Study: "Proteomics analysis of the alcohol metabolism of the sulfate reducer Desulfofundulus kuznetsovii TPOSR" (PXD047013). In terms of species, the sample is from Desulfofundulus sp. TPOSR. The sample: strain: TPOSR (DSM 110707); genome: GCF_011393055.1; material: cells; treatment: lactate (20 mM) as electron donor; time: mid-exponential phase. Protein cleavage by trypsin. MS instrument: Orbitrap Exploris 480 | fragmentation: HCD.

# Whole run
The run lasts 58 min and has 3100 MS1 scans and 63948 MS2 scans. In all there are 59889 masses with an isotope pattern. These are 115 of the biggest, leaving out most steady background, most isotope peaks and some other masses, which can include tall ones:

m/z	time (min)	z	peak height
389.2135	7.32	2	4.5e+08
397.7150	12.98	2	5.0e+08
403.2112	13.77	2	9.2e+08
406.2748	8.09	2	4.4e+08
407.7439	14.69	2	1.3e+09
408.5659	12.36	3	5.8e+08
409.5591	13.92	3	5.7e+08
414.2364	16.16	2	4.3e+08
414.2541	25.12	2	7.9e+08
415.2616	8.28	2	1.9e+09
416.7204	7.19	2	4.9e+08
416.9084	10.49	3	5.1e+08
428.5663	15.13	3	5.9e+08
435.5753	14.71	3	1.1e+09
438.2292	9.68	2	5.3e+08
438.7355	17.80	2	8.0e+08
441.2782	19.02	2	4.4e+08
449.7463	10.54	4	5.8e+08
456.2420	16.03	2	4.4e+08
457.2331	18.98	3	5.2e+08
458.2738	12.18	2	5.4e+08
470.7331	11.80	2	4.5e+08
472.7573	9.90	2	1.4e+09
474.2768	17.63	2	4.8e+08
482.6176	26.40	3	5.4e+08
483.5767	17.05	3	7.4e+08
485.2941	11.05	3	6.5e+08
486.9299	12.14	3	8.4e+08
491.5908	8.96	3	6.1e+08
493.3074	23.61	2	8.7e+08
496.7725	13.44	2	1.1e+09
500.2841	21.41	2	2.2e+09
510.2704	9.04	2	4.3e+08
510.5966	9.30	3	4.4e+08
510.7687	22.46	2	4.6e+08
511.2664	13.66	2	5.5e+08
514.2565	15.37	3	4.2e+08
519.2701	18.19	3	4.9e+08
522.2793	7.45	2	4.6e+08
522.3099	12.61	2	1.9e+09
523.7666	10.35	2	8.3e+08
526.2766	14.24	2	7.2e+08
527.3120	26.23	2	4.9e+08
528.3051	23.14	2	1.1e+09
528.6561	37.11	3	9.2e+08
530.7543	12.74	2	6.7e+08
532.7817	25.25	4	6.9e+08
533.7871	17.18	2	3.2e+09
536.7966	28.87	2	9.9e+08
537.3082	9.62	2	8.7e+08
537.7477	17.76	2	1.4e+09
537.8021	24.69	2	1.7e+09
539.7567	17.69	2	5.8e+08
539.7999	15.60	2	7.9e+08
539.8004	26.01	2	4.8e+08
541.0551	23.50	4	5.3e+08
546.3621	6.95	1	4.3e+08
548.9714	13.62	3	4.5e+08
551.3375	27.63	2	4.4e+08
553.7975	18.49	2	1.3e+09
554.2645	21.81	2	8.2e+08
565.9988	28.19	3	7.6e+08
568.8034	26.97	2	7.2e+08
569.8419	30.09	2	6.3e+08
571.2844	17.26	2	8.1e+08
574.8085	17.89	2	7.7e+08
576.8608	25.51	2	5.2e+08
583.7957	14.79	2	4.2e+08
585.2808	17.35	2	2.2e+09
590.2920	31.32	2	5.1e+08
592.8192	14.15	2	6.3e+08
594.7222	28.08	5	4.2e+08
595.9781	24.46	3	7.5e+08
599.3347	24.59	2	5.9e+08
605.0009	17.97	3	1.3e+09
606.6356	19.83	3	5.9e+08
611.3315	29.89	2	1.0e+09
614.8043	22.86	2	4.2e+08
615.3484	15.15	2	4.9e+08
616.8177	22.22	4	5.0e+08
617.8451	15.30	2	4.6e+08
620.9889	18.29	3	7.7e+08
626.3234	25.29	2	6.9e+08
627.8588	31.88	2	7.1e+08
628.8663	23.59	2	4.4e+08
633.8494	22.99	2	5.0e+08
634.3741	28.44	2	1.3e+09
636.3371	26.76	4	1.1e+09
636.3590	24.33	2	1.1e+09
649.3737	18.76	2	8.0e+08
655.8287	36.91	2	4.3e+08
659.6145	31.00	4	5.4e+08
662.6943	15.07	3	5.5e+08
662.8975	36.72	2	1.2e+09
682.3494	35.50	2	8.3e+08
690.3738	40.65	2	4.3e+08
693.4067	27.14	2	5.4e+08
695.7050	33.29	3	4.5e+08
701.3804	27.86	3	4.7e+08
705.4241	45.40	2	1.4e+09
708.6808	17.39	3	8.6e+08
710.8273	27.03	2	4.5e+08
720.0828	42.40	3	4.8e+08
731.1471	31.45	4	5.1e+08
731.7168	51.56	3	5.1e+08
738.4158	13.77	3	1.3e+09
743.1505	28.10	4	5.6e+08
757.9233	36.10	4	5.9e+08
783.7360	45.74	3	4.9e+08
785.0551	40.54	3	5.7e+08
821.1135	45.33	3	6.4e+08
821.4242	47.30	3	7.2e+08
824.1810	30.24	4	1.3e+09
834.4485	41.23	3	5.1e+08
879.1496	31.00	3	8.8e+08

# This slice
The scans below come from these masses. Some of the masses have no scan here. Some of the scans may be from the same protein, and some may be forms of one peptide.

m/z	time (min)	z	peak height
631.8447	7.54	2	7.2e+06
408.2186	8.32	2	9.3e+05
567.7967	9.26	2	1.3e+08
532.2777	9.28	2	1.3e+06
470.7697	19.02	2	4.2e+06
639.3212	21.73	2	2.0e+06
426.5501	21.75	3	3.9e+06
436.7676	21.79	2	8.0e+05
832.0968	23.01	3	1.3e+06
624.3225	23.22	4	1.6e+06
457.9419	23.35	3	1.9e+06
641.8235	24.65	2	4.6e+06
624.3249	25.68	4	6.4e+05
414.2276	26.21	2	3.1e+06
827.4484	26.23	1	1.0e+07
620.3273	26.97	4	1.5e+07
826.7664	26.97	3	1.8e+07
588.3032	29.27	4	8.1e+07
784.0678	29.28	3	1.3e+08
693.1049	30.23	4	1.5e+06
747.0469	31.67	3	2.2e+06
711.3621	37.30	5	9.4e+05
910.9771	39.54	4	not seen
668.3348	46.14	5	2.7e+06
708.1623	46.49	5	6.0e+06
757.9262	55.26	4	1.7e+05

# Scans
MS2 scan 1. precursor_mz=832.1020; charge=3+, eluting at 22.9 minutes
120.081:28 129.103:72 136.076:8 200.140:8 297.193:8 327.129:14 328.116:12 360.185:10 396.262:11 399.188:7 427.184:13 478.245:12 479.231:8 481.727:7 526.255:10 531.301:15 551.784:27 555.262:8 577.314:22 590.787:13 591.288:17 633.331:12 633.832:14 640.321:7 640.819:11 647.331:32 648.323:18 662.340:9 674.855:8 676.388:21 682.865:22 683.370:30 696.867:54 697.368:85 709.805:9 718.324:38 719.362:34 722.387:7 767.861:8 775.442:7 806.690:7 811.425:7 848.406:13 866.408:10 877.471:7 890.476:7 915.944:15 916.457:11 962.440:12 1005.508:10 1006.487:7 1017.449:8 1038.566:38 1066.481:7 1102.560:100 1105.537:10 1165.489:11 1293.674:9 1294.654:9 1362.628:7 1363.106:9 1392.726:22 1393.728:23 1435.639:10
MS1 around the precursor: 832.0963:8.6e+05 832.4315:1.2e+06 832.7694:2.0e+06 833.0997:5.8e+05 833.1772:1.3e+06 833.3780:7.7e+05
Marked peaks: 1102.560 y10 | 697.368 b12^2 iso1 | 696.867 b12^2 | 1038.566 y10-CH4SO | 647.331 b11^2 | 551.784 y10^2 | 1393.728 b12 iso1 | 577.314 y5 | 1392.726 b12 | 676.388 y6 | 591.288 b10^2 iso1 | 848.406 b7-H2O | 590.787 b10^2 | 427.184 int. VPDD | 328.116 int. PDD | 478.245 y4 | 866.408 b7 | 1005.508 y9 | 526.255 int. PDDVV | 136.076 immonium Y | 200.140 b2 | 775.442 y7 | 890.476 y8 | 722.387 y13^2
Best hit: KAKEYMDKGELVPDDVVVGM(ox)VR (0.99)
Source protein: Adenylate kinase (adk, A0A1M6DJV5, Desulfofundulus thermosubterraneus)

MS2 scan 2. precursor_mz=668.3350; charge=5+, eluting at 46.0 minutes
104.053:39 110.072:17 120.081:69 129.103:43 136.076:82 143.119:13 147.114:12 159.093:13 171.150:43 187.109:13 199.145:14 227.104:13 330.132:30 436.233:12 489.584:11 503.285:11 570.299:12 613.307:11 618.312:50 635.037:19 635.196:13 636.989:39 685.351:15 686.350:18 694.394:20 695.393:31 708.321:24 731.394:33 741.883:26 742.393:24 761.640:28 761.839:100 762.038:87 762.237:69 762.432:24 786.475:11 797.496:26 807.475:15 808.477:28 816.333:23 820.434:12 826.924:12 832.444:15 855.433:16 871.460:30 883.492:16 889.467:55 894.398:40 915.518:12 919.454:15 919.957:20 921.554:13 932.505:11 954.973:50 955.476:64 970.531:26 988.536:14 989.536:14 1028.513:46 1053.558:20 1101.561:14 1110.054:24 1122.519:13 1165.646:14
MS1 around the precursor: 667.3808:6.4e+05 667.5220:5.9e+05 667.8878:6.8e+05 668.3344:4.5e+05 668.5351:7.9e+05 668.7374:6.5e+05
Marked peaks: 136.076 immonium Y | 120.081 immonium F | 955.476 b17^2 iso1 | 889.467 y9 | 954.973 b17^2 | 618.312 y6 | 1028.513 b18^2 | 129.103 y1-H2O | 104.053 immonium M | 636.989 b17^3 | 731.394 y7 | 871.460 y9-H2O | 970.531 y10-H2O | 741.883 b13^2 | 1110.054 b19^2 | 919.957 b16^2 iso1 | 110.072 immonium H | 685.351 b12^2 | 832.444 y8 | 919.454 b16^2 | 989.536 y10 iso1 | 988.536 y10 | 1101.561 y11-H2O | 227.104 int. PE | 570.299 b15^3 | 436.233 y9-H2O^2 | 147.114 y1 | 503.285 y5 | 613.307 b16^3
Best hit: GFKEILEGKHDDLPEEAFYMVGTIDDAVAK (0.90)
Source protein: ATP synthase subunit beta (atpD, A0A1M6HP77, Desulfofundulus thermosubterraneus)
Probable second peptide in the scan: DVDIWAEMMAR [z=2] - 330.132 b3 | 708.321 y6 | 894.398 y7 | 1122.519 y9

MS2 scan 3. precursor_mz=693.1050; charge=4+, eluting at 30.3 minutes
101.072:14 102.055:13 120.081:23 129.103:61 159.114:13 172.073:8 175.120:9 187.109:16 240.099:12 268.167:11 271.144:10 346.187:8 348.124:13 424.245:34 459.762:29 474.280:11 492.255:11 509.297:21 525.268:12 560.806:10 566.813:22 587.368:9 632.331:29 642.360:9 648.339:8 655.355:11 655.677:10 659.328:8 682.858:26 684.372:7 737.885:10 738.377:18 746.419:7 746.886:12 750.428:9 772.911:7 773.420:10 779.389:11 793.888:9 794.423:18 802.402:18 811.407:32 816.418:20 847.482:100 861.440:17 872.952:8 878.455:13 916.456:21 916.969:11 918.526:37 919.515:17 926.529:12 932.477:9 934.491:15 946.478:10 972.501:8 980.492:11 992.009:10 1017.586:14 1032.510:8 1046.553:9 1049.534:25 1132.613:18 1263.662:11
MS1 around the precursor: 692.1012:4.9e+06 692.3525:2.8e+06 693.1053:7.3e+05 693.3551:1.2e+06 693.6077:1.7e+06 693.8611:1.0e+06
Marked peaks: 847.482 y7 | 918.526 y8 | 424.245 y7^2 | 811.407 y14^2 | 459.762 y8^2 | 632.331 y11^2 | 682.858 y12^2 | 1049.534 b10 | 120.081 immonium F | 566.813 y10^2 | 509.297 y9^2 | 738.377 y13-NH3^2 | 1132.613 y10 | 802.402 y14-H2O^2 | 861.440 b8-NH3 | 187.109 b2 | 1017.586 y9 | 101.072 immonium Q | 878.455 b8 | 102.055 immonium E | 159.114 a2 | 348.124 int. TMD | 525.268 b10^2 | 746.886 y13^2 | 1263.662 y11 | 779.389 b7 | 268.167 int. VAP | 946.478 y17^2 | 737.885 y13-H2O^2 | 587.368 y5 | 750.428 y6 | 175.120 y1 | 346.187 y3 | 172.073 int. NG | 1032.510 b10-NH3
Best hit: VSDTKFTVNGVEQTMDVAPYVK(me)NGR (0.55)
Source protein: Copper amine oxidase N-terminal domain-containing protein (SAMN02745219_02091, A0A1M6HRF6, Desulfofundulus thermosubterraneus), if the peptide is right

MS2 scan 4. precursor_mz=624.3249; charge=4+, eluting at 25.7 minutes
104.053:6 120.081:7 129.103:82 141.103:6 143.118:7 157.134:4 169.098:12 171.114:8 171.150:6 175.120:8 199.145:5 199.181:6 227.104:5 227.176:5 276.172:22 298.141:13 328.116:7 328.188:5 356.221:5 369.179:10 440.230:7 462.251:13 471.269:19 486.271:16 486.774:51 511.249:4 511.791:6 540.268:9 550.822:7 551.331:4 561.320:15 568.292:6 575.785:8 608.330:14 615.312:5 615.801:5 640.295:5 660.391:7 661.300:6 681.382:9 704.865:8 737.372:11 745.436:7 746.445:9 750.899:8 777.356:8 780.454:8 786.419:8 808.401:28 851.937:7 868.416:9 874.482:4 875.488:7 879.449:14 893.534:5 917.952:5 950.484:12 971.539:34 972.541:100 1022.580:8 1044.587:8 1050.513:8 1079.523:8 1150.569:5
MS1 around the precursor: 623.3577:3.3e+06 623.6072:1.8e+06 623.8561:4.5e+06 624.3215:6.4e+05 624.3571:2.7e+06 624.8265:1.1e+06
Marked peaks: 561.320 y5 | 462.251 y4 | 868.416 b15^2 | 175.120 y1 | 704.865 b12^2 | 660.391 y6 | 104.053 immonium M | 917.952 b16^2 | 874.482 y8
Best hit: KAKEYM(ox)DKGELVPDDVVVGMVR (0.70) or KAKEYM(ox)DKGELVDPDVVVGMVR (0.20)
The order of two neighbouring residues is in doubt.
Source protein: Adenylate kinase (adk, A0A1M6DJV5, Desulfofundulus thermosubterraneus), if the peptide is right
Probable second peptide in the scan: ILELVLQHGAR [z=2] - 227.176 b2 | 356.221 b3 | 681.382 y6 | 780.454 y7 | 893.534 y8 | 1022.580 y9

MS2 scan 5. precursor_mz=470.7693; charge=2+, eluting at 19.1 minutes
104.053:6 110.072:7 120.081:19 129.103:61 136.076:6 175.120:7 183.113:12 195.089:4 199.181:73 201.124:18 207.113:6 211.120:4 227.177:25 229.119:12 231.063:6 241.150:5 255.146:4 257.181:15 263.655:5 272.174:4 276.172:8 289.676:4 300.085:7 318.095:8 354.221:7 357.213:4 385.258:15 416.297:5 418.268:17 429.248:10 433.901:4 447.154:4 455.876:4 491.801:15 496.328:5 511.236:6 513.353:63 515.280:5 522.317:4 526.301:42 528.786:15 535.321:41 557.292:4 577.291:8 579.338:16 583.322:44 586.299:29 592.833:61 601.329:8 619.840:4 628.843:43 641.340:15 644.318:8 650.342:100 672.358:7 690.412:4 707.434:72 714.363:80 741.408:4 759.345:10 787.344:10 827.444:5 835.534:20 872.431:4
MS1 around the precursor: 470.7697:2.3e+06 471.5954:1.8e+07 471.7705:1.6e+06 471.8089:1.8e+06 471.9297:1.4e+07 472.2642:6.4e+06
Marked peaks: 714.363 y8 | 199.181 a2 | 129.103 y1-H2O | 583.322 y7 | 526.301 y6 | 227.177 b2 | 429.248 y5 | 104.053 immonium M | 827.444 y9 | 263.655 y6^2
Best hit: LIMGPPGAGK (0.99)
Source protein: Adenylate kinase (adk, A0A1M6DJV5, Desulfofundulus thermosubterraneus)

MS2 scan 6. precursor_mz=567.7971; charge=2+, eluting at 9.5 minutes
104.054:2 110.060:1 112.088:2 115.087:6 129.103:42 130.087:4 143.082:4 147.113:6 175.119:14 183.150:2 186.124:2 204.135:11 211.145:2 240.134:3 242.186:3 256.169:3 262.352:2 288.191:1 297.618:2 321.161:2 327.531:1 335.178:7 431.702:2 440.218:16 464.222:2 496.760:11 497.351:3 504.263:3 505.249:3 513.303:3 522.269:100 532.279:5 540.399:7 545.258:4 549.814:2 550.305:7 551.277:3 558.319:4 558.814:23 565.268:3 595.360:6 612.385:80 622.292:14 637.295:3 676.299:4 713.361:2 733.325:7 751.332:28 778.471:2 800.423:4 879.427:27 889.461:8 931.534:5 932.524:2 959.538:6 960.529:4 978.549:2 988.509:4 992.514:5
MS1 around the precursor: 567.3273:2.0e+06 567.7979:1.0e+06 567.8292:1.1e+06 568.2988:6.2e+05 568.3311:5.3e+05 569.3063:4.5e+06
Marked peaks: 129.103 y1-H2O | 751.332 y7 | 879.427 y8 | 440.218 y8^2 | 622.292 y6 | 496.760 y9^2 | 204.135 y2 | 335.178 y3 | 733.325 y7-H2O | 147.113 y1 | 115.087 a2 | 992.514 y9 | 532.279 y10^2 | 143.082 b2 | 800.423 b8 | 130.087 y1-NH3 | 513.303 b5 | 256.169 b3 | 565.268 y5 | 431.702 y8-NH3^2 | 464.222 y4 | 186.124 y2-H2O | 104.054 immonium M
Best hit: AAIKEGTEMGK (0.99)
Source protein: Adenylate kinase (adk, A0A1M6DJV5, Desulfofundulus thermosubterraneus)

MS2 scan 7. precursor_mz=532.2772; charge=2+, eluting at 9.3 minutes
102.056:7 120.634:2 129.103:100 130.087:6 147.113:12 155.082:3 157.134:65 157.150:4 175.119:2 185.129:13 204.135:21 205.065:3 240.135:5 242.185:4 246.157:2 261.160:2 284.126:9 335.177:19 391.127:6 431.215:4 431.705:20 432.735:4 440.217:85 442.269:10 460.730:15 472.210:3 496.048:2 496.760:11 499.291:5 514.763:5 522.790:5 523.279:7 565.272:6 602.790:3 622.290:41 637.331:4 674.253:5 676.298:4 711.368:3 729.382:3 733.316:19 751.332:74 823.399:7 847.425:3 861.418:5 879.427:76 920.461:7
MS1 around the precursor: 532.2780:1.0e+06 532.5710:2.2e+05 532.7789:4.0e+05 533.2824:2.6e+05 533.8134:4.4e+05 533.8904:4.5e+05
Relative to scan 6, the neutral mass is about 71.04 Da lighter. The two peak together, so the shorter may have broken off the longer in the ion source. Recurring here: scan 6's y2, y3, y5, y6, y7, y8, y8^2 and y9^2. Moved by the same mass: that scan's b3 to 185.129 (b2 here), b5 to 442.269 (b4 here), b8 to 729.382 (b7 here).
Marked peaks: 129.103 y1-H2O | 440.217 y8^2 | 879.427 y8 | 751.332 y7 | 157.134 a2 | 622.290 y6 | 204.135 y2 | 431.705 y8-NH3^2 | 335.177 y3 | 733.316 y7-H2O | 185.129 b2 | 147.113 y1 | 496.760 y9^2 | 442.269 b4 | 523.279 prec-H2O^2 | 102.056 immonium E | 565.272 y5 | 130.087 y1-NH3 | 861.418 y8-H2O | 499.291 b5 | 242.185 int. IK | 431.215 y8-H2O^2 | 729.382 b7 | 711.368 b7-H2O
Best hit: AIKEGTEMGK (0.99)
Source protein: Adenylate kinase (adk, A0A1M6DJV5, Desulfofundulus thermosubterraneus)

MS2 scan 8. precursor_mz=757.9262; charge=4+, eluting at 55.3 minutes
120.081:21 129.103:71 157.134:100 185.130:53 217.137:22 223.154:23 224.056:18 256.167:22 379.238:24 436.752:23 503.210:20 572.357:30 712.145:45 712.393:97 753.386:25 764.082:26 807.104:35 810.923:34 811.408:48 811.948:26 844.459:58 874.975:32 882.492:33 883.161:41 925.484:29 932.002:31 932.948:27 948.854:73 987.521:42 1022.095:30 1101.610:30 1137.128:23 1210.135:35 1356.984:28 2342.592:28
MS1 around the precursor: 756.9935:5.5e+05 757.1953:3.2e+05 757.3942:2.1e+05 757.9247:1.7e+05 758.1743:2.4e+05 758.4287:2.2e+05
Marked peaks: no assignments
Best hit: none found

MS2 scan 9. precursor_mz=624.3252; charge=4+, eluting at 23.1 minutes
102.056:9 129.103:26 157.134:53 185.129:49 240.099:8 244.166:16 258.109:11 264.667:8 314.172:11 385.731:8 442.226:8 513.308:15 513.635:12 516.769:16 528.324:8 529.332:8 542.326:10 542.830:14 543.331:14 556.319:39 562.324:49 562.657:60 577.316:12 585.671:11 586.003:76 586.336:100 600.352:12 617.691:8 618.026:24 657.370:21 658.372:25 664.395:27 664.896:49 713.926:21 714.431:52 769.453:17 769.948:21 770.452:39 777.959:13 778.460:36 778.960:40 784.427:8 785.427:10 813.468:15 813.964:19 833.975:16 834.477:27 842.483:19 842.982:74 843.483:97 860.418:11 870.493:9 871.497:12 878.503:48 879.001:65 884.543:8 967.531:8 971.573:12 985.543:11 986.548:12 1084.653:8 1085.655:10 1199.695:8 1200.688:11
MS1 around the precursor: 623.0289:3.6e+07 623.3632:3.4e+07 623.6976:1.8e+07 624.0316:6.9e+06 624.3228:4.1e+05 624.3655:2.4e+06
Marked peaks: no assignments
Best hit: not identified
Part of the spectrum fits: LAEQVKDLSIIERQPK [z=3] - 185.129 b2 | 244.166 y2 | 314.172 b3 | 442.226 b4 | 528.324 y4 | 657.370 y5 | 770.452 y6

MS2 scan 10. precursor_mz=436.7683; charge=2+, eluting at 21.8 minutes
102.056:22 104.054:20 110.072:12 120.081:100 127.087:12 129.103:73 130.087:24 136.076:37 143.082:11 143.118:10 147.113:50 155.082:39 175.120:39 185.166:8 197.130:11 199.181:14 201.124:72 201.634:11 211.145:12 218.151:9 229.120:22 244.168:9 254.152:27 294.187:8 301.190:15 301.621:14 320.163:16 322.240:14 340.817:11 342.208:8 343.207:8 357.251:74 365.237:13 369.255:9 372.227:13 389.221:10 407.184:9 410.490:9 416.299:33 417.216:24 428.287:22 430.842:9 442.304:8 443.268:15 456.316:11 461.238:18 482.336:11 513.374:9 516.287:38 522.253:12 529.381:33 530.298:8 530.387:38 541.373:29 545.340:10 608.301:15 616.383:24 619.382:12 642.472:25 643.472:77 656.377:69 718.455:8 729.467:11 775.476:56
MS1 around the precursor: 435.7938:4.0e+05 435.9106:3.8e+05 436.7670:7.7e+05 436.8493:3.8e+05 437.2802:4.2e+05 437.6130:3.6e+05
Marked peaks: 357.251 y3 | 129.103 y1-H2O | 775.476 y7 | 147.113 y1 | 155.082 b2 | 516.287 b5 | 136.076 immonium Y | 254.152 b3 | 130.087 y1-NH3 | 417.216 b4 | 320.163 int. GVY | 127.087 a2 | 619.382 y5 | 456.316 y4 | 389.221 a4 | 718.455 y6
Best hit: PGVYVPLK (0.99)
Source protein: ATP synthase subunit beta (atpD, A0A1M6HP77, Desulfofundulus thermosubterraneus)

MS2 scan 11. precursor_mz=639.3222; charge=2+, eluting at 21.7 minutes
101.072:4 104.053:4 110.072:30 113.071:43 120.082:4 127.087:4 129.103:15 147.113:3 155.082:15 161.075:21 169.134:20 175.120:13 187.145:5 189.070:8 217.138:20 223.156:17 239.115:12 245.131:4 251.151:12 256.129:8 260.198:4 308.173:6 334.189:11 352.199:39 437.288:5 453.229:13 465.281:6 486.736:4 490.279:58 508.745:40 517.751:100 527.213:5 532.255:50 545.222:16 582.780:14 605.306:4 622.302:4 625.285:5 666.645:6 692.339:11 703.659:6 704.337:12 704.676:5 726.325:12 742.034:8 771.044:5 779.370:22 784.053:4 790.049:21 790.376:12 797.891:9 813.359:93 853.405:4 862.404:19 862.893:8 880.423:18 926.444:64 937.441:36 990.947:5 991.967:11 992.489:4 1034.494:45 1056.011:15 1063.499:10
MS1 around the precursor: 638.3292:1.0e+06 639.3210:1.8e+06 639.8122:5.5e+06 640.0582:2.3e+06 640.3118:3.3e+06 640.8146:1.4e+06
Marked peaks: 813.359 y7 | 926.444 y8 | 532.255 y9^2 | 352.199 b3 | 110.072 immonium H | 582.780 y10^2 | 453.229 y3 | 175.120 y1 | 726.325 y6 | 334.189 b3-H2O | 1063.499 y9 | 465.281 b4 | 187.145 a2 | 437.288 a4 | 625.285 y5 | 104.053 immonium M | 120.082 immonium F
Best hit: ITHISTGDMFR (0.99)
Source protein: a variant or close relative of Adenylate kinase (adk, A0A1M6DJV5, Desulfofundulus thermosubterraneus)

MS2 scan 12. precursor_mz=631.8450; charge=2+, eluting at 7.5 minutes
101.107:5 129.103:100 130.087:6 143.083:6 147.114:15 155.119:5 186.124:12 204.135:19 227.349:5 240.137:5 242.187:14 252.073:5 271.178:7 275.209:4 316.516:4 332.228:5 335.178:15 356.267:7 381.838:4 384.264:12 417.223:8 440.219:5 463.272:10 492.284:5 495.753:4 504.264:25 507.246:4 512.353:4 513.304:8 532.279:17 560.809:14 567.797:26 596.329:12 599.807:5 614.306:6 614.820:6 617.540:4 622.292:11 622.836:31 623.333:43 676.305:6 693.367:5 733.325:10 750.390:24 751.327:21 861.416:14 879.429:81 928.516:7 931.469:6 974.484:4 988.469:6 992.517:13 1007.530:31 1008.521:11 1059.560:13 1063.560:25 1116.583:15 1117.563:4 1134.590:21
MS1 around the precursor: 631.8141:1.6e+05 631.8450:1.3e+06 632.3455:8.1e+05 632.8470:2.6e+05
Compared with scan 6, the neutral mass is about 128.10 Da heavier. The peaks in common include scan 6's b2, b5 and y1. Shifted by that mass: that scan's b3 to 384.264 (b4 here), y2 to 332.228 (y3 here), y3 to 463.272 (y4 here), y5 to 693.367 (y6 here), y6 to 750.390 (y7 here).
Marked peaks: 129.103 y1-H2O | 879.429 y8 | 623.333 prec-NH3^2 | 622.836 prec-H2O^2 | 1007.530 y9 | 504.264 y9^2 | 750.390 y7 | 147.114 y1 | 1116.583 b11 | 861.416 y8-H2O | 560.809 y10^2 | 242.187 int. IK | 384.264 b4 | 186.124 int. GK | 596.329 y11^2 | 463.272 y4 | 513.304 b5 | 356.267 a4 | 143.083 b2 | 931.469 b9 | 988.469 b10 | 130.087 y1-NH3 | 332.228 y3 | 101.107 immonium K | 693.367 y6 | 440.219 y8^2 | 275.209 y2 | 495.753 y9-NH3^2
Best hit: AAIKEGTEMGKK (0.99)
Source protein: Adenylate kinase (adk, A0A1M6DJV5, Desulfofundulus thermosubterraneus)

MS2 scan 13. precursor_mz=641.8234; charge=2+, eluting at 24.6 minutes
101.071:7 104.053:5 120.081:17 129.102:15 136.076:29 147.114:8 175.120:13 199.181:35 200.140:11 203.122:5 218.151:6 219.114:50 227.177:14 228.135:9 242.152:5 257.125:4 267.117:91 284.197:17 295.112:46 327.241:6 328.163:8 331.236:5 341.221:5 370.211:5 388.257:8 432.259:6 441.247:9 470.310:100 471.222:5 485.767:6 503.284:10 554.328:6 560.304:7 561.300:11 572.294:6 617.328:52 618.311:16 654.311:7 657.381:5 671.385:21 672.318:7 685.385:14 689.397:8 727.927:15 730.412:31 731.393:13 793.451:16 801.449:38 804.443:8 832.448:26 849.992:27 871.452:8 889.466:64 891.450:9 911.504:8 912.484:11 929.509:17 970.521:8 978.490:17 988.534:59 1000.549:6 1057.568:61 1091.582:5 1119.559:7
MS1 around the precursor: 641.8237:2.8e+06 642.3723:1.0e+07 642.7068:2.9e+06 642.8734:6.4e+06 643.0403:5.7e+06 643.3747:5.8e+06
Relative to scan 2, the neutral mass is about 2055.01 Da lighter. Recurring here: scan 2's y1, y5, y6, y7, y8, y9 and y10.
Marked peaks: 267.117 a2 | 889.466 y9 | 988.534 y10 | 295.112 b2 | 136.076 immonium Y | 832.448 y8 | 618.311 y6 | 129.102 y1-H2O | 731.393 y7 | 200.140 y2-H2O | 503.284 y5 | 147.114 y1 | 970.521 y10-H2O | 388.257 y4 | 871.452 y9-H2O | 218.151 y2 | 485.767 y10-H2O^2 | 242.152 int. AVA | 104.053 immonium M
Best hit: YMVGTIDDAVAK (0.99)
Source protein: ATP synthase subunit beta (atpD, A0A1M6HP77, Desulfofundulus thermosubterraneus)

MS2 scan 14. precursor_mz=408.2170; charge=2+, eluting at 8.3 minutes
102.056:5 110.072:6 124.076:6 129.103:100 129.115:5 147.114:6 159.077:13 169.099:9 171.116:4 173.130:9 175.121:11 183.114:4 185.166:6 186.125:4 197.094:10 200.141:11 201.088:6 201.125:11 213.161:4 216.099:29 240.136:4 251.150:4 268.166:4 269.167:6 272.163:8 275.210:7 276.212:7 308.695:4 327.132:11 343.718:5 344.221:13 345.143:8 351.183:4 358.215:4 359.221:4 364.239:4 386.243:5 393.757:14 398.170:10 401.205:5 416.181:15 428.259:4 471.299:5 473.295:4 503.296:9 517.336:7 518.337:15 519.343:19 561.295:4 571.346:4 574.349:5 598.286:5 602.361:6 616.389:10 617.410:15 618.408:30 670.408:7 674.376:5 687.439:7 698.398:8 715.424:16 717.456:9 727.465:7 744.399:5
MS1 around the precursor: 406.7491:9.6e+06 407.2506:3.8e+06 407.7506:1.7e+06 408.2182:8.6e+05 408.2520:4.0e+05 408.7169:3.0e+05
Marked peaks: 216.099 y3 | 416.181 y5 | 159.077 y2 | 200.141 b2 | 327.132 y4-H2O | 398.170 y5-H2O | 345.143 y4 | 269.167 b3-H2O | 102.056 immonium E | 471.299 b5 | 744.399 y8 | 598.286 y7-H2O | 183.114 b2-NH3
Best hit: AKSLAEGS(-h2o)A (0.75) or AKSLAE(-h2o)GSA (0.10)
Same sequence; the site is what is uncertain.
Source protein: ATP synthase subunit beta (atpD, A0A1M6HP77, Desulfofundulus thermosubterraneus)

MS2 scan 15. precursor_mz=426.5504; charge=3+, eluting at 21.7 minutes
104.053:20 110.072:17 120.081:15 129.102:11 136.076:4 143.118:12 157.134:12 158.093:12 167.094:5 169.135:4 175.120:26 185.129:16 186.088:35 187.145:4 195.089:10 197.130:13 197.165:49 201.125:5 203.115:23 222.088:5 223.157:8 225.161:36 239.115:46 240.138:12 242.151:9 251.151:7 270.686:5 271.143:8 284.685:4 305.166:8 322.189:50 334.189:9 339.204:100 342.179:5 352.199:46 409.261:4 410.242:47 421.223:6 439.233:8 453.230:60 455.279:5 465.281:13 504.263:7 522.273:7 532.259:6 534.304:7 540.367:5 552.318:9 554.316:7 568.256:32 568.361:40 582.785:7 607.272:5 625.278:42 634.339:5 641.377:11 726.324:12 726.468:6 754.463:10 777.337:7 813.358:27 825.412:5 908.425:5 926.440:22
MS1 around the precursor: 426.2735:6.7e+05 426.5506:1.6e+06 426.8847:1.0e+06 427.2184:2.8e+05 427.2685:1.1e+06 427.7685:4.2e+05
The same neutral mass as scan 11, in a different charge state and at about the same time. Recurring here: that scan's y1, y3, y5, y6, y7, y8, y9^2 and y10^2.
Marked peaks: 453.230 y3 | 322.189 y2 | 352.199 b3 | 239.115 int. TH | 625.278 y5 | 568.256 y4 | 813.358 y7 | 175.120 y1 | 926.440 y8 | 104.053 immonium M | 110.072 immonium H | 120.081 immonium F | 465.281 b4 | 197.130 b2-H2O | 726.324 y6 | 158.093 y1-NH3 | 334.189 b3-H2O | 552.318 b5 | 223.157 int. HI-CO | 305.166 y2-NH3 | 439.233 int. THIS | 251.151 int. HI | 534.304 b5-H2O | 582.785 y10^2 | 532.259 y9^2 | 607.272 y5-H2O | 908.425 y8-H2O | 825.412 b8 | 201.125 int. IS | 187.145 a2
Best hit: ITHISTGDMFR (0.99)
Source protein: a variant or close relative of Adenylate kinase (adk, A0A1M6DJV5, Desulfofundulus thermosubterraneus)

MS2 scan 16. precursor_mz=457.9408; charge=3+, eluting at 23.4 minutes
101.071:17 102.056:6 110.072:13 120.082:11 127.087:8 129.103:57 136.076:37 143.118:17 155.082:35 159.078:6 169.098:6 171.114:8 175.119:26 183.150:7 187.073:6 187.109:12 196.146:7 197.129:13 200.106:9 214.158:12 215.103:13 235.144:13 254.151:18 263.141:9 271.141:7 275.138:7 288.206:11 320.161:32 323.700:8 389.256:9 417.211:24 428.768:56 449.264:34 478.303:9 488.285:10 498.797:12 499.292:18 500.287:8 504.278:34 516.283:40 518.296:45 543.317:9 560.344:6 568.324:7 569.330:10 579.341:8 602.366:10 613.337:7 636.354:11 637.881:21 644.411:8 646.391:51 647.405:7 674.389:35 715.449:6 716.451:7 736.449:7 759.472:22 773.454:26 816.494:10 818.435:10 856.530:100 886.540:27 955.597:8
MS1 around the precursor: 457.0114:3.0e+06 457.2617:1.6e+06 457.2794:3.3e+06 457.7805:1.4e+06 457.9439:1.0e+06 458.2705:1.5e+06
Relative to scan 10, this peptide measures about 499.28 Da heavier. Shared peaks include scan 10's b2, b3, b4 and b5. Shifted by that mass: scan 10's y1 to 646.391 (y5 here), y3 to 856.530 (y7 here), y4 to 955.597 (y8 here).
Marked peaks: 856.530 y7 | 428.768 y7^2 | 646.391 y5 | 518.296 y4 | 516.283 b5 | 136.076 immonium Y | 155.082 b2 | 320.161 int. GVY | 175.119 y1 | 417.211 b4 | 759.472 y6 | 637.881 y11^2 | 254.151 b3 | 235.144 int. VY-CO | 197.129 int. VP | 288.206 y2 | 569.330 int. PLKET | 488.285 a5 | 263.141 int. VY | 389.256 y3 | 478.303 y8^2 | 955.597 y8 | 323.700 y5^2 | 127.087 a2 | 500.287 y4-H2O | 613.337 b6 | 102.056 immonium E
Best hit: PGVYVPLKETIR (0.99)
Source protein: ATP synthase subunit beta (atpD, A0A1M6HP77, Desulfofundulus thermosubterraneus)

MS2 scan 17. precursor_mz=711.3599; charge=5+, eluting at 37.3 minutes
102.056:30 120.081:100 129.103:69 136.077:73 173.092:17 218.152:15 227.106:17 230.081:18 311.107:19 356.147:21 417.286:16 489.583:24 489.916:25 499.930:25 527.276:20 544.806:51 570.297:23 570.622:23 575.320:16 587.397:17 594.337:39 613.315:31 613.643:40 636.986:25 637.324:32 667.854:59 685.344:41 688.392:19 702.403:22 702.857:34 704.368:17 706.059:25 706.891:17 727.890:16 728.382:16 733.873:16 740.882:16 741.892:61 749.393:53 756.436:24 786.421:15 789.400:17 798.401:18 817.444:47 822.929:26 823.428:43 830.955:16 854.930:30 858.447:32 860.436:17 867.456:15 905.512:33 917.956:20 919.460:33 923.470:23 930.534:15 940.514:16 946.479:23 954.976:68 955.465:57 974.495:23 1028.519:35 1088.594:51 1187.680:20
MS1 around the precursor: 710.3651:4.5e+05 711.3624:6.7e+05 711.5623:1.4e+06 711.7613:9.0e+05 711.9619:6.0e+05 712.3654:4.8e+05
Against scan 2, the neutral mass is about 215.12 Da heavier. Recurring here: that scan's b12^2, b13^2, b15^3, b16^2, b16^3, b17^2, b17^3 and b18^2.
Marked peaks: 120.081 immonium F | 136.077 immonium Y | 129.103 y1-H2O | 954.976 b17^2 | 741.892 b13^2 | 667.854 y13^2 | 749.393 y14^2 | 1088.594 y11 | 544.806 y11^2 | 817.444 b7 | 823.428 y15^2 iso1 | 685.344 b12^2 | 594.337 y12^2 | 1028.519 b18^2 | 919.460 b16^2 | 858.447 y16^2 | 637.324 b17^3 iso1 | 613.315 b16^3 | 102.056 immonium E | 854.930 b15^2 | 822.929 y15^2 | 499.930 y14^3 | 636.986 b17^3 | 570.297 b15^3 | 946.479 b17-NH3^2 | 702.403 y7 | 356.147 int. PEE | 527.276 b14^3 | 1187.680 y12 | 311.107 int. YM(ox) | 688.392 b6 | 227.106 int. PE | 587.397 y6 | 575.320 b5 | 740.882 y14-NH3^2 | 417.286 y4 | 218.152 y2 | 930.534 y9
Best hit: GFKEILEGKHDDLPEEAFYM(ox)VGTIDDAVAKAK (0.99)
Source protein: ATP synthase subunit beta (atpD, A0A1M6HP77, Desulfofundulus thermosubterraneus)

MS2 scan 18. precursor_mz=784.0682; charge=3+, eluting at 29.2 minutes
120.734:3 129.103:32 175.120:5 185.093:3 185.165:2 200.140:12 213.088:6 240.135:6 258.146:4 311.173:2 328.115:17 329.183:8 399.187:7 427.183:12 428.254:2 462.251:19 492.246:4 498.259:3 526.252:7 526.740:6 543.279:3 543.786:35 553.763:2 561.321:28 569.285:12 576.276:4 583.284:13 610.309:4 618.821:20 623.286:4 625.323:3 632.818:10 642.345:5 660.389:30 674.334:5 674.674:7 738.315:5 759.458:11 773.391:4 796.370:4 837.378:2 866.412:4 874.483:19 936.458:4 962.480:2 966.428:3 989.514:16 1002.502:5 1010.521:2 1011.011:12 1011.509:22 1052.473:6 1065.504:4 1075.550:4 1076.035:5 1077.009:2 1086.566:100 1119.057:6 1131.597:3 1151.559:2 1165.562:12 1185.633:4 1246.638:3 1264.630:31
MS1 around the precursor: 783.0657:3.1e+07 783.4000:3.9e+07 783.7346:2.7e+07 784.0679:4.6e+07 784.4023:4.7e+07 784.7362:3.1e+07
Marked peaks: 1086.566 y10 | 543.786 y10^2 | 1264.630 b11 | 660.389 y6 | 561.321 y5 | 1011.509 y18^2 | 462.251 y4 | 874.483 y8 | 328.115 int. PDD | 989.514 y9 | 583.284 b10^2 | 427.183 int. VPDD | 200.140 b2 | 1165.562 b10 | 759.458 y7 | 632.818 b11^2 | 329.183 b3 | 674.674 y18^3 | 526.252 int. PDDVV | 526.740 b9^2 | 240.135 int. KE-H2O | 1052.473 b9 | 213.088 int. PD | 1076.035 y19^2 | 738.315 b6 | 1002.502 y18-H2O^2 | 175.120 y1 | 1185.633 y11 | 796.370 b14^2 | 258.146 int. KE | 936.458 b17-NH3^2 | 623.286 b5 | 866.412 b7 | 492.246 b4 | 625.323 int. PDDVVV | 185.093 int. PD-CO | 428.254 int. KGEL | 311.173 b3-H2O
Best hit: AKEYMDKGELVPDDVVVGMVR (0.99)
Source protein: Adenylate kinase (adk, A0A1M6DJV5, Desulfofundulus thermosubterraneus)

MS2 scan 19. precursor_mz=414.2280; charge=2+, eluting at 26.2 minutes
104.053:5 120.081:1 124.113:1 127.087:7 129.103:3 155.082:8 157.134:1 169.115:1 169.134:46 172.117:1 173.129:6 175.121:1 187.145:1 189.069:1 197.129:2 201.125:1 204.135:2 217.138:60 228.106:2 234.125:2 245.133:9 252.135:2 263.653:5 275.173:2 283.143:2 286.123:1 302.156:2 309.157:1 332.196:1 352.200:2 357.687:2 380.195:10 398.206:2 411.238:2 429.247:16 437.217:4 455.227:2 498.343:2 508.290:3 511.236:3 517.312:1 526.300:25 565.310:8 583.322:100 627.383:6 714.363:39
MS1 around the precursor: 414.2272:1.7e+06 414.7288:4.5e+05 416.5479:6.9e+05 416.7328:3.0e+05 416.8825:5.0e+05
Relative to scan 5, this peptide measures about 113.08 Da lighter. Shared peaks include that scan's y5, y6, y6^2, y7 and y8.
Marked peaks: 583.322 y7 | 217.138 a2 | 714.363 y8 | 526.300 y6 | 429.247 y5 | 380.195 int. PPGAG | 245.133 b2 | 155.082 int. GP | 127.087 int. GP-CO | 263.653 y6^2 | 104.053 immonium M | 129.103 y1-H2O | 302.156 b3 | 275.173 y3 | 252.135 int. GPP | 204.135 y2 | 357.687 y8^2 | 283.143 int. PGAG | 189.069 int. MG | 332.196 y4 | 309.157 int. GPPG | 286.123 int. MGP
Best hit: IMGPPGAGK (0.99)
Source protein: Adenylate kinase (adk, A0A1M6DJV5, Desulfofundulus thermosubterraneus)

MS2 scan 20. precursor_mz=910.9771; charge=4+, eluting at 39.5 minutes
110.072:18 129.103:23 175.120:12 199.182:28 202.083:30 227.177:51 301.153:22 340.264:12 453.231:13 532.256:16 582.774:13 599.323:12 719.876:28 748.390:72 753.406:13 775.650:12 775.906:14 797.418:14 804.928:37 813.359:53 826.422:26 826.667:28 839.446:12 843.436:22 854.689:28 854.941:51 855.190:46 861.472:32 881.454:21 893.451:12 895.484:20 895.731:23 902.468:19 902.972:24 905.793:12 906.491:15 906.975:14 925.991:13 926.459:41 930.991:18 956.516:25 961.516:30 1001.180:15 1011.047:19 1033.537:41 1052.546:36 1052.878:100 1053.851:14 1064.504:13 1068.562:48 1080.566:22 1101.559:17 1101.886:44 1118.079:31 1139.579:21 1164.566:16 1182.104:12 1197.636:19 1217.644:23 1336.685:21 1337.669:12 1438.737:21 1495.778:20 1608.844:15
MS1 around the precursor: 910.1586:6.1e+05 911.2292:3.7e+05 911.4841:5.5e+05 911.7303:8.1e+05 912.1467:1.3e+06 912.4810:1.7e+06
Marked peaks: 813.359 y7 | 227.177 b2 | 199.182 a2 | 110.072 immonium H | 1164.566 y10 | 532.256 y9^2 | 906.491 prec-NH3^4 | 582.774 y10^2 | 453.231 y3 | 175.120 y1 | 340.264 b3
Best hit: LLIMGPPGAGKGTQAEMLVKELQITHISTGDMFR with an M+1 precursor (0.20) or LLIMGPPGAGKGTQ(deam)AEMLVKELQITHISTGDMFR (0.20) or LLIMGPPGAGKGTQAEMLVKELQ(deam)ITHISTGDMFR (0.15)
Deamidation and a 13C precursor both add about 1 Da.
Source protein: a variant or close relative of Adenylate kinase (adk, A0A1M6DJV5, Desulfofundulus thermosubterraneus), if the peptide is right

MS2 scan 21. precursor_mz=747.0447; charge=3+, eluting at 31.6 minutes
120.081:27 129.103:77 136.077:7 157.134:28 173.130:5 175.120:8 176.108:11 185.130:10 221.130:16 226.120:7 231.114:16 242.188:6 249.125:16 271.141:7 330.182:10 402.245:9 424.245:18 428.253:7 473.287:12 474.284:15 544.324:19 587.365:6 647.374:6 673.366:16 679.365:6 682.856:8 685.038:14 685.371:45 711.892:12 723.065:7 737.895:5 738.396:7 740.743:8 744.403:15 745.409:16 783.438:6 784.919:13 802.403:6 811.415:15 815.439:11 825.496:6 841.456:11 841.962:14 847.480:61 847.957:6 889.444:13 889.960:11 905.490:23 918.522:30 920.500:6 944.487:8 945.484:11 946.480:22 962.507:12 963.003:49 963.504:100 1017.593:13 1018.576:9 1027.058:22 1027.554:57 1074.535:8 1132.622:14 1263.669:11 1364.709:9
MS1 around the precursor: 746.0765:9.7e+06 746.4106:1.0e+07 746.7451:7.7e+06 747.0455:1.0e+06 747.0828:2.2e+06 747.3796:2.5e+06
Marked peaks: 847.480 y7 | 918.522 y8 | 120.081 immonium F | 946.480 y17^2 | 424.245 y7^2 | 231.114 b2-H2O | 249.125 b2 | 221.130 a2 | 673.366 int. PYVK(me)NG | 811.415 y14^2 | 1132.622 y10 | 889.444 y16^2 | 1017.593 y9 | 1263.669 y11 | 330.182 b3-H2O | 1364.709 y12 | 682.856 y12^2 | 175.120 y1 | 271.141 int. VNG | 738.396 y13-H2O^2 iso1 | 136.077 immonium Y | 802.403 y14-H2O^2 | 587.365 y5 | 737.895 y13-H2O^2
Best hit: FTVNGVEQTMDVAPYVK(me)NGR (0.55)
Source protein: Copper amine oxidase N-terminal domain-containing protein (SAMN02745219_02091, A0A1M6HRF6, Desulfofundulus thermosubterraneus), if the peptide is right

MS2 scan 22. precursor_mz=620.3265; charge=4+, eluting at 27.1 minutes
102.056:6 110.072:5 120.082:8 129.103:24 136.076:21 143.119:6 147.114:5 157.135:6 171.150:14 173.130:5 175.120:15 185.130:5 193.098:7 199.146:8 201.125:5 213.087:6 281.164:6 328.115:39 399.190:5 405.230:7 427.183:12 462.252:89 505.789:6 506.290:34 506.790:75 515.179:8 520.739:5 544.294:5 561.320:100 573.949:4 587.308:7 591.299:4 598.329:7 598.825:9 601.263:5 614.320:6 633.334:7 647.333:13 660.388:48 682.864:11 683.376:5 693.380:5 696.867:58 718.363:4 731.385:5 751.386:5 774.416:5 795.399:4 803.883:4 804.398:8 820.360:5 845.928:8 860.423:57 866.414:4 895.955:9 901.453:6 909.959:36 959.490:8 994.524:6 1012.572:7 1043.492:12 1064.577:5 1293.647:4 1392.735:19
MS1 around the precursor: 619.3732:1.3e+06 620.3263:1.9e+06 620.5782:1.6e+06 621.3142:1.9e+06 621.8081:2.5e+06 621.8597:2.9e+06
Relative to scan 1, the neutral mass is about 16.01 Da lighter. Shared peaks include scan 1's b7, b11^2, b12 and b12^2. Moved by the same mass: scan 1's y5 to 561.320, y6 to 660.388.
Marked peaks: 561.320 y5 | 462.252 y4 | 696.867 b12^2 | 860.423 b15^2 | 660.388 y6 | 328.115 int. PDD | 909.959 b16^2 | 136.076 immonium Y | 1392.735 b12 | 175.120 y1 | 171.150 int. VV-CO | 647.333 b11^2 | 427.183 int. VPDD | 959.490 b17^2 | 199.146 int. VV | 405.230 y3 | 281.164 y5^2 | 102.056 immonium E | 213.087 int. PD | 751.386 b6 | 544.294 y5-NH3 | 1293.647 b11 | 573.949 b15^3 | 866.414 b7
Best hit: KAKEYMDKGELVPDDVVVGMVR (0.90)
Source protein: Adenylate kinase (adk, A0A1M6DJV5, Desulfofundulus thermosubterraneus)

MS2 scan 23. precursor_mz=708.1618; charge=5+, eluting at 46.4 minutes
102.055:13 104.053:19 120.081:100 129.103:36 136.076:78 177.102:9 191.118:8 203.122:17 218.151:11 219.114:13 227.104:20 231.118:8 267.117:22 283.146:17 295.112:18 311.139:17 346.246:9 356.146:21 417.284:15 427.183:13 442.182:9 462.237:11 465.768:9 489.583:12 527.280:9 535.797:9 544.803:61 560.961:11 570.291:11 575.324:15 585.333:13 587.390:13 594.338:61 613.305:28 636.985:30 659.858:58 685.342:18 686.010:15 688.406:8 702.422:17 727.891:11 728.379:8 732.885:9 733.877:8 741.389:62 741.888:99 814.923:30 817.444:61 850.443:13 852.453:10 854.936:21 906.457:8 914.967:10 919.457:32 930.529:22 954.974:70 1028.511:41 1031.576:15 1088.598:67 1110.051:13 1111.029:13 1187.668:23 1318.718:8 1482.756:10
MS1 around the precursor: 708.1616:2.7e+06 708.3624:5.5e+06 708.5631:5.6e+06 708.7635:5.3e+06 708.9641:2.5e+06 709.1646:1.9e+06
Relative to scan 17, the neutral mass is about 15.99 Da lighter. Shared peaks include scan 17's y2, y4, y6, y9, y11, y11^2, y12 and y12^2. Moved by the same mass, divided by the ion's charge: that scan's y13^2 to 659.858, y14^2 to 741.389, y15^2 to 814.923, y16^2 to 850.443.
Marked peaks: 120.081 immonium F | 741.888 b13^2 | 136.076 immonium Y | 954.974 b17^2 | 1088.598 y11 | 741.389 y14^2 | 544.803 y11^2 | 594.338 y12^2 | 817.444 b7 | 659.858 y13^2 | 1028.511 b18^2 | 129.103 y1-H2O | 919.457 b16^2 | 636.985 b17^3 | 814.923 y15^2 | 613.305 b16^3 | 1187.668 y12 | 930.529 y9 | 267.117 int. YM-CO | 356.146 int. PEE | 854.936 b15^2 | 227.104 int. PE | 104.053 immonium M | 295.112 int. YM | 685.342 b12^2 | 702.422 y7 | 311.139 int. FY | 283.146 int. FY-CO | 203.122 int. MV-CO | 575.324 b5 | 686.010 b18^3 | 417.284 y4 | 1031.576 y10 | 102.055 immonium E | 427.183 int. PEEA | 850.443 y16^2 | 219.114 int. AF | 587.390 y6 | 1110.051 b19^2 | 585.333 y12-H2O^2 | 218.151 y2 | 570.291 b15^3 | 462.237 b4 | 1482.756 b13 | 914.967 y17^2 | 442.182 int. FYM | 535.797 y11-H2O^2 | 732.885 b13-H2O^2 | 465.768 y9^2 | 346.246 y3 | 177.102 a2 | 527.280 b14^3 | 688.406 b6 | 1318.718 y13 | 906.457 y17-NH3^2 | 191.118 int. AF-CO | 231.118 int. MV
Best hit: GFKEILEGKHDDLPEEAFYMVGTIDDAVAKAK (0.99)
Source protein: ATP synthase subunit beta (atpD, A0A1M6HP77, Desulfofundulus thermosubterraneus)

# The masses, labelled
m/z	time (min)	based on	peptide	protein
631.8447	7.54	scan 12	AAIKEGTEMGKK	adk
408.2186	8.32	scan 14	AKSLAEGS(-h2o)A (site uncertain)	atpD
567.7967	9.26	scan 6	AAIKEGTEMGK	adk
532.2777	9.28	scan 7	AIKEGTEMGK	adk
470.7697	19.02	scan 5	LIMGPPGAGK	adk
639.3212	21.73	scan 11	ITHISTGDMFR	a variant or close relative of adk
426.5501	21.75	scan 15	ITHISTGDMFR	a variant or close relative of adk
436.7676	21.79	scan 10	PGVYVPLK	atpD
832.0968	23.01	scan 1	KAKEYMDKGELVPDDVVVGM(ox)VR	adk
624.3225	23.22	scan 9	unlabelled	-
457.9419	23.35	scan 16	PGVYVPLKETIR	atpD
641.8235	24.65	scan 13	YMVGTIDDAVAK	atpD
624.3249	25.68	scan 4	KAKEYM(ox)DKGELVPDDVVVGMVR (uncertain)	adk, if the peptide is right
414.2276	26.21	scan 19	IMGPPGAGK	adk
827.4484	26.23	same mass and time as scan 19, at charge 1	IMGPPGAGK	adk
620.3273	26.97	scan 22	KAKEYMDKGELVPDDVVVGMVR	adk
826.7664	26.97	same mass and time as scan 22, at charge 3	KAKEYMDKGELVPDDVVVGMVR	adk
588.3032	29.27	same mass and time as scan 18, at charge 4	AKEYMDKGELVPDDVVVGMVR	adk
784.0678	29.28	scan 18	AKEYMDKGELVPDDVVVGMVR	adk
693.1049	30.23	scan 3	VSDTKFTVNGVEQTMDVAPYVK(me)NGR (uncertain)	Copper amine oxidase N-terminal domain-containing protein (A0A1M6HRF6), if the peptide is right
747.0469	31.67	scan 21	FTVNGVEQTMDVAPYVK(me)NGR (uncertain)	Copper amine oxidase N-terminal domain-containing protein (A0A1M6HRF6), if the peptide is right
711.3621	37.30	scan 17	GFKEILEGKHDDLPEEAFYM(ox)VGTIDDAVAKAK	atpD
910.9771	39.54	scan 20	LLIMGPPGAGKGTQAEMLVKELQITHISTGDMFR with an M+1 precursor (only a guess)	a variant or close relative of adk, if the peptide is right
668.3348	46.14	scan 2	GFKEILEGKHDDLPEEAFYMVGTIDDAVAK	atpD
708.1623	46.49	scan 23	GFKEILEGKHDDLPEEAFYMVGTIDDAVAKAK	atpD
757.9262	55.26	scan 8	unlabelled	-

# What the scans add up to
- Scans 1, 5, 6, 7, 11, 12, 15, 18, 19 and 22: 8 peptides of Adenylate kinase (adk, A0A1M6DJV5, Desulfofundulus thermosubterraneus) or of its close relatives. Scans 4 and 20 may belong here too.
- Scans 2, 10, 13, 14, 16, 17 and 23: 6 peptides of ATP synthase subunit beta (atpD, A0A1M6HP77, Desulfofundulus thermosubterraneus). These scans cover residues 417-467 of its 467 residues.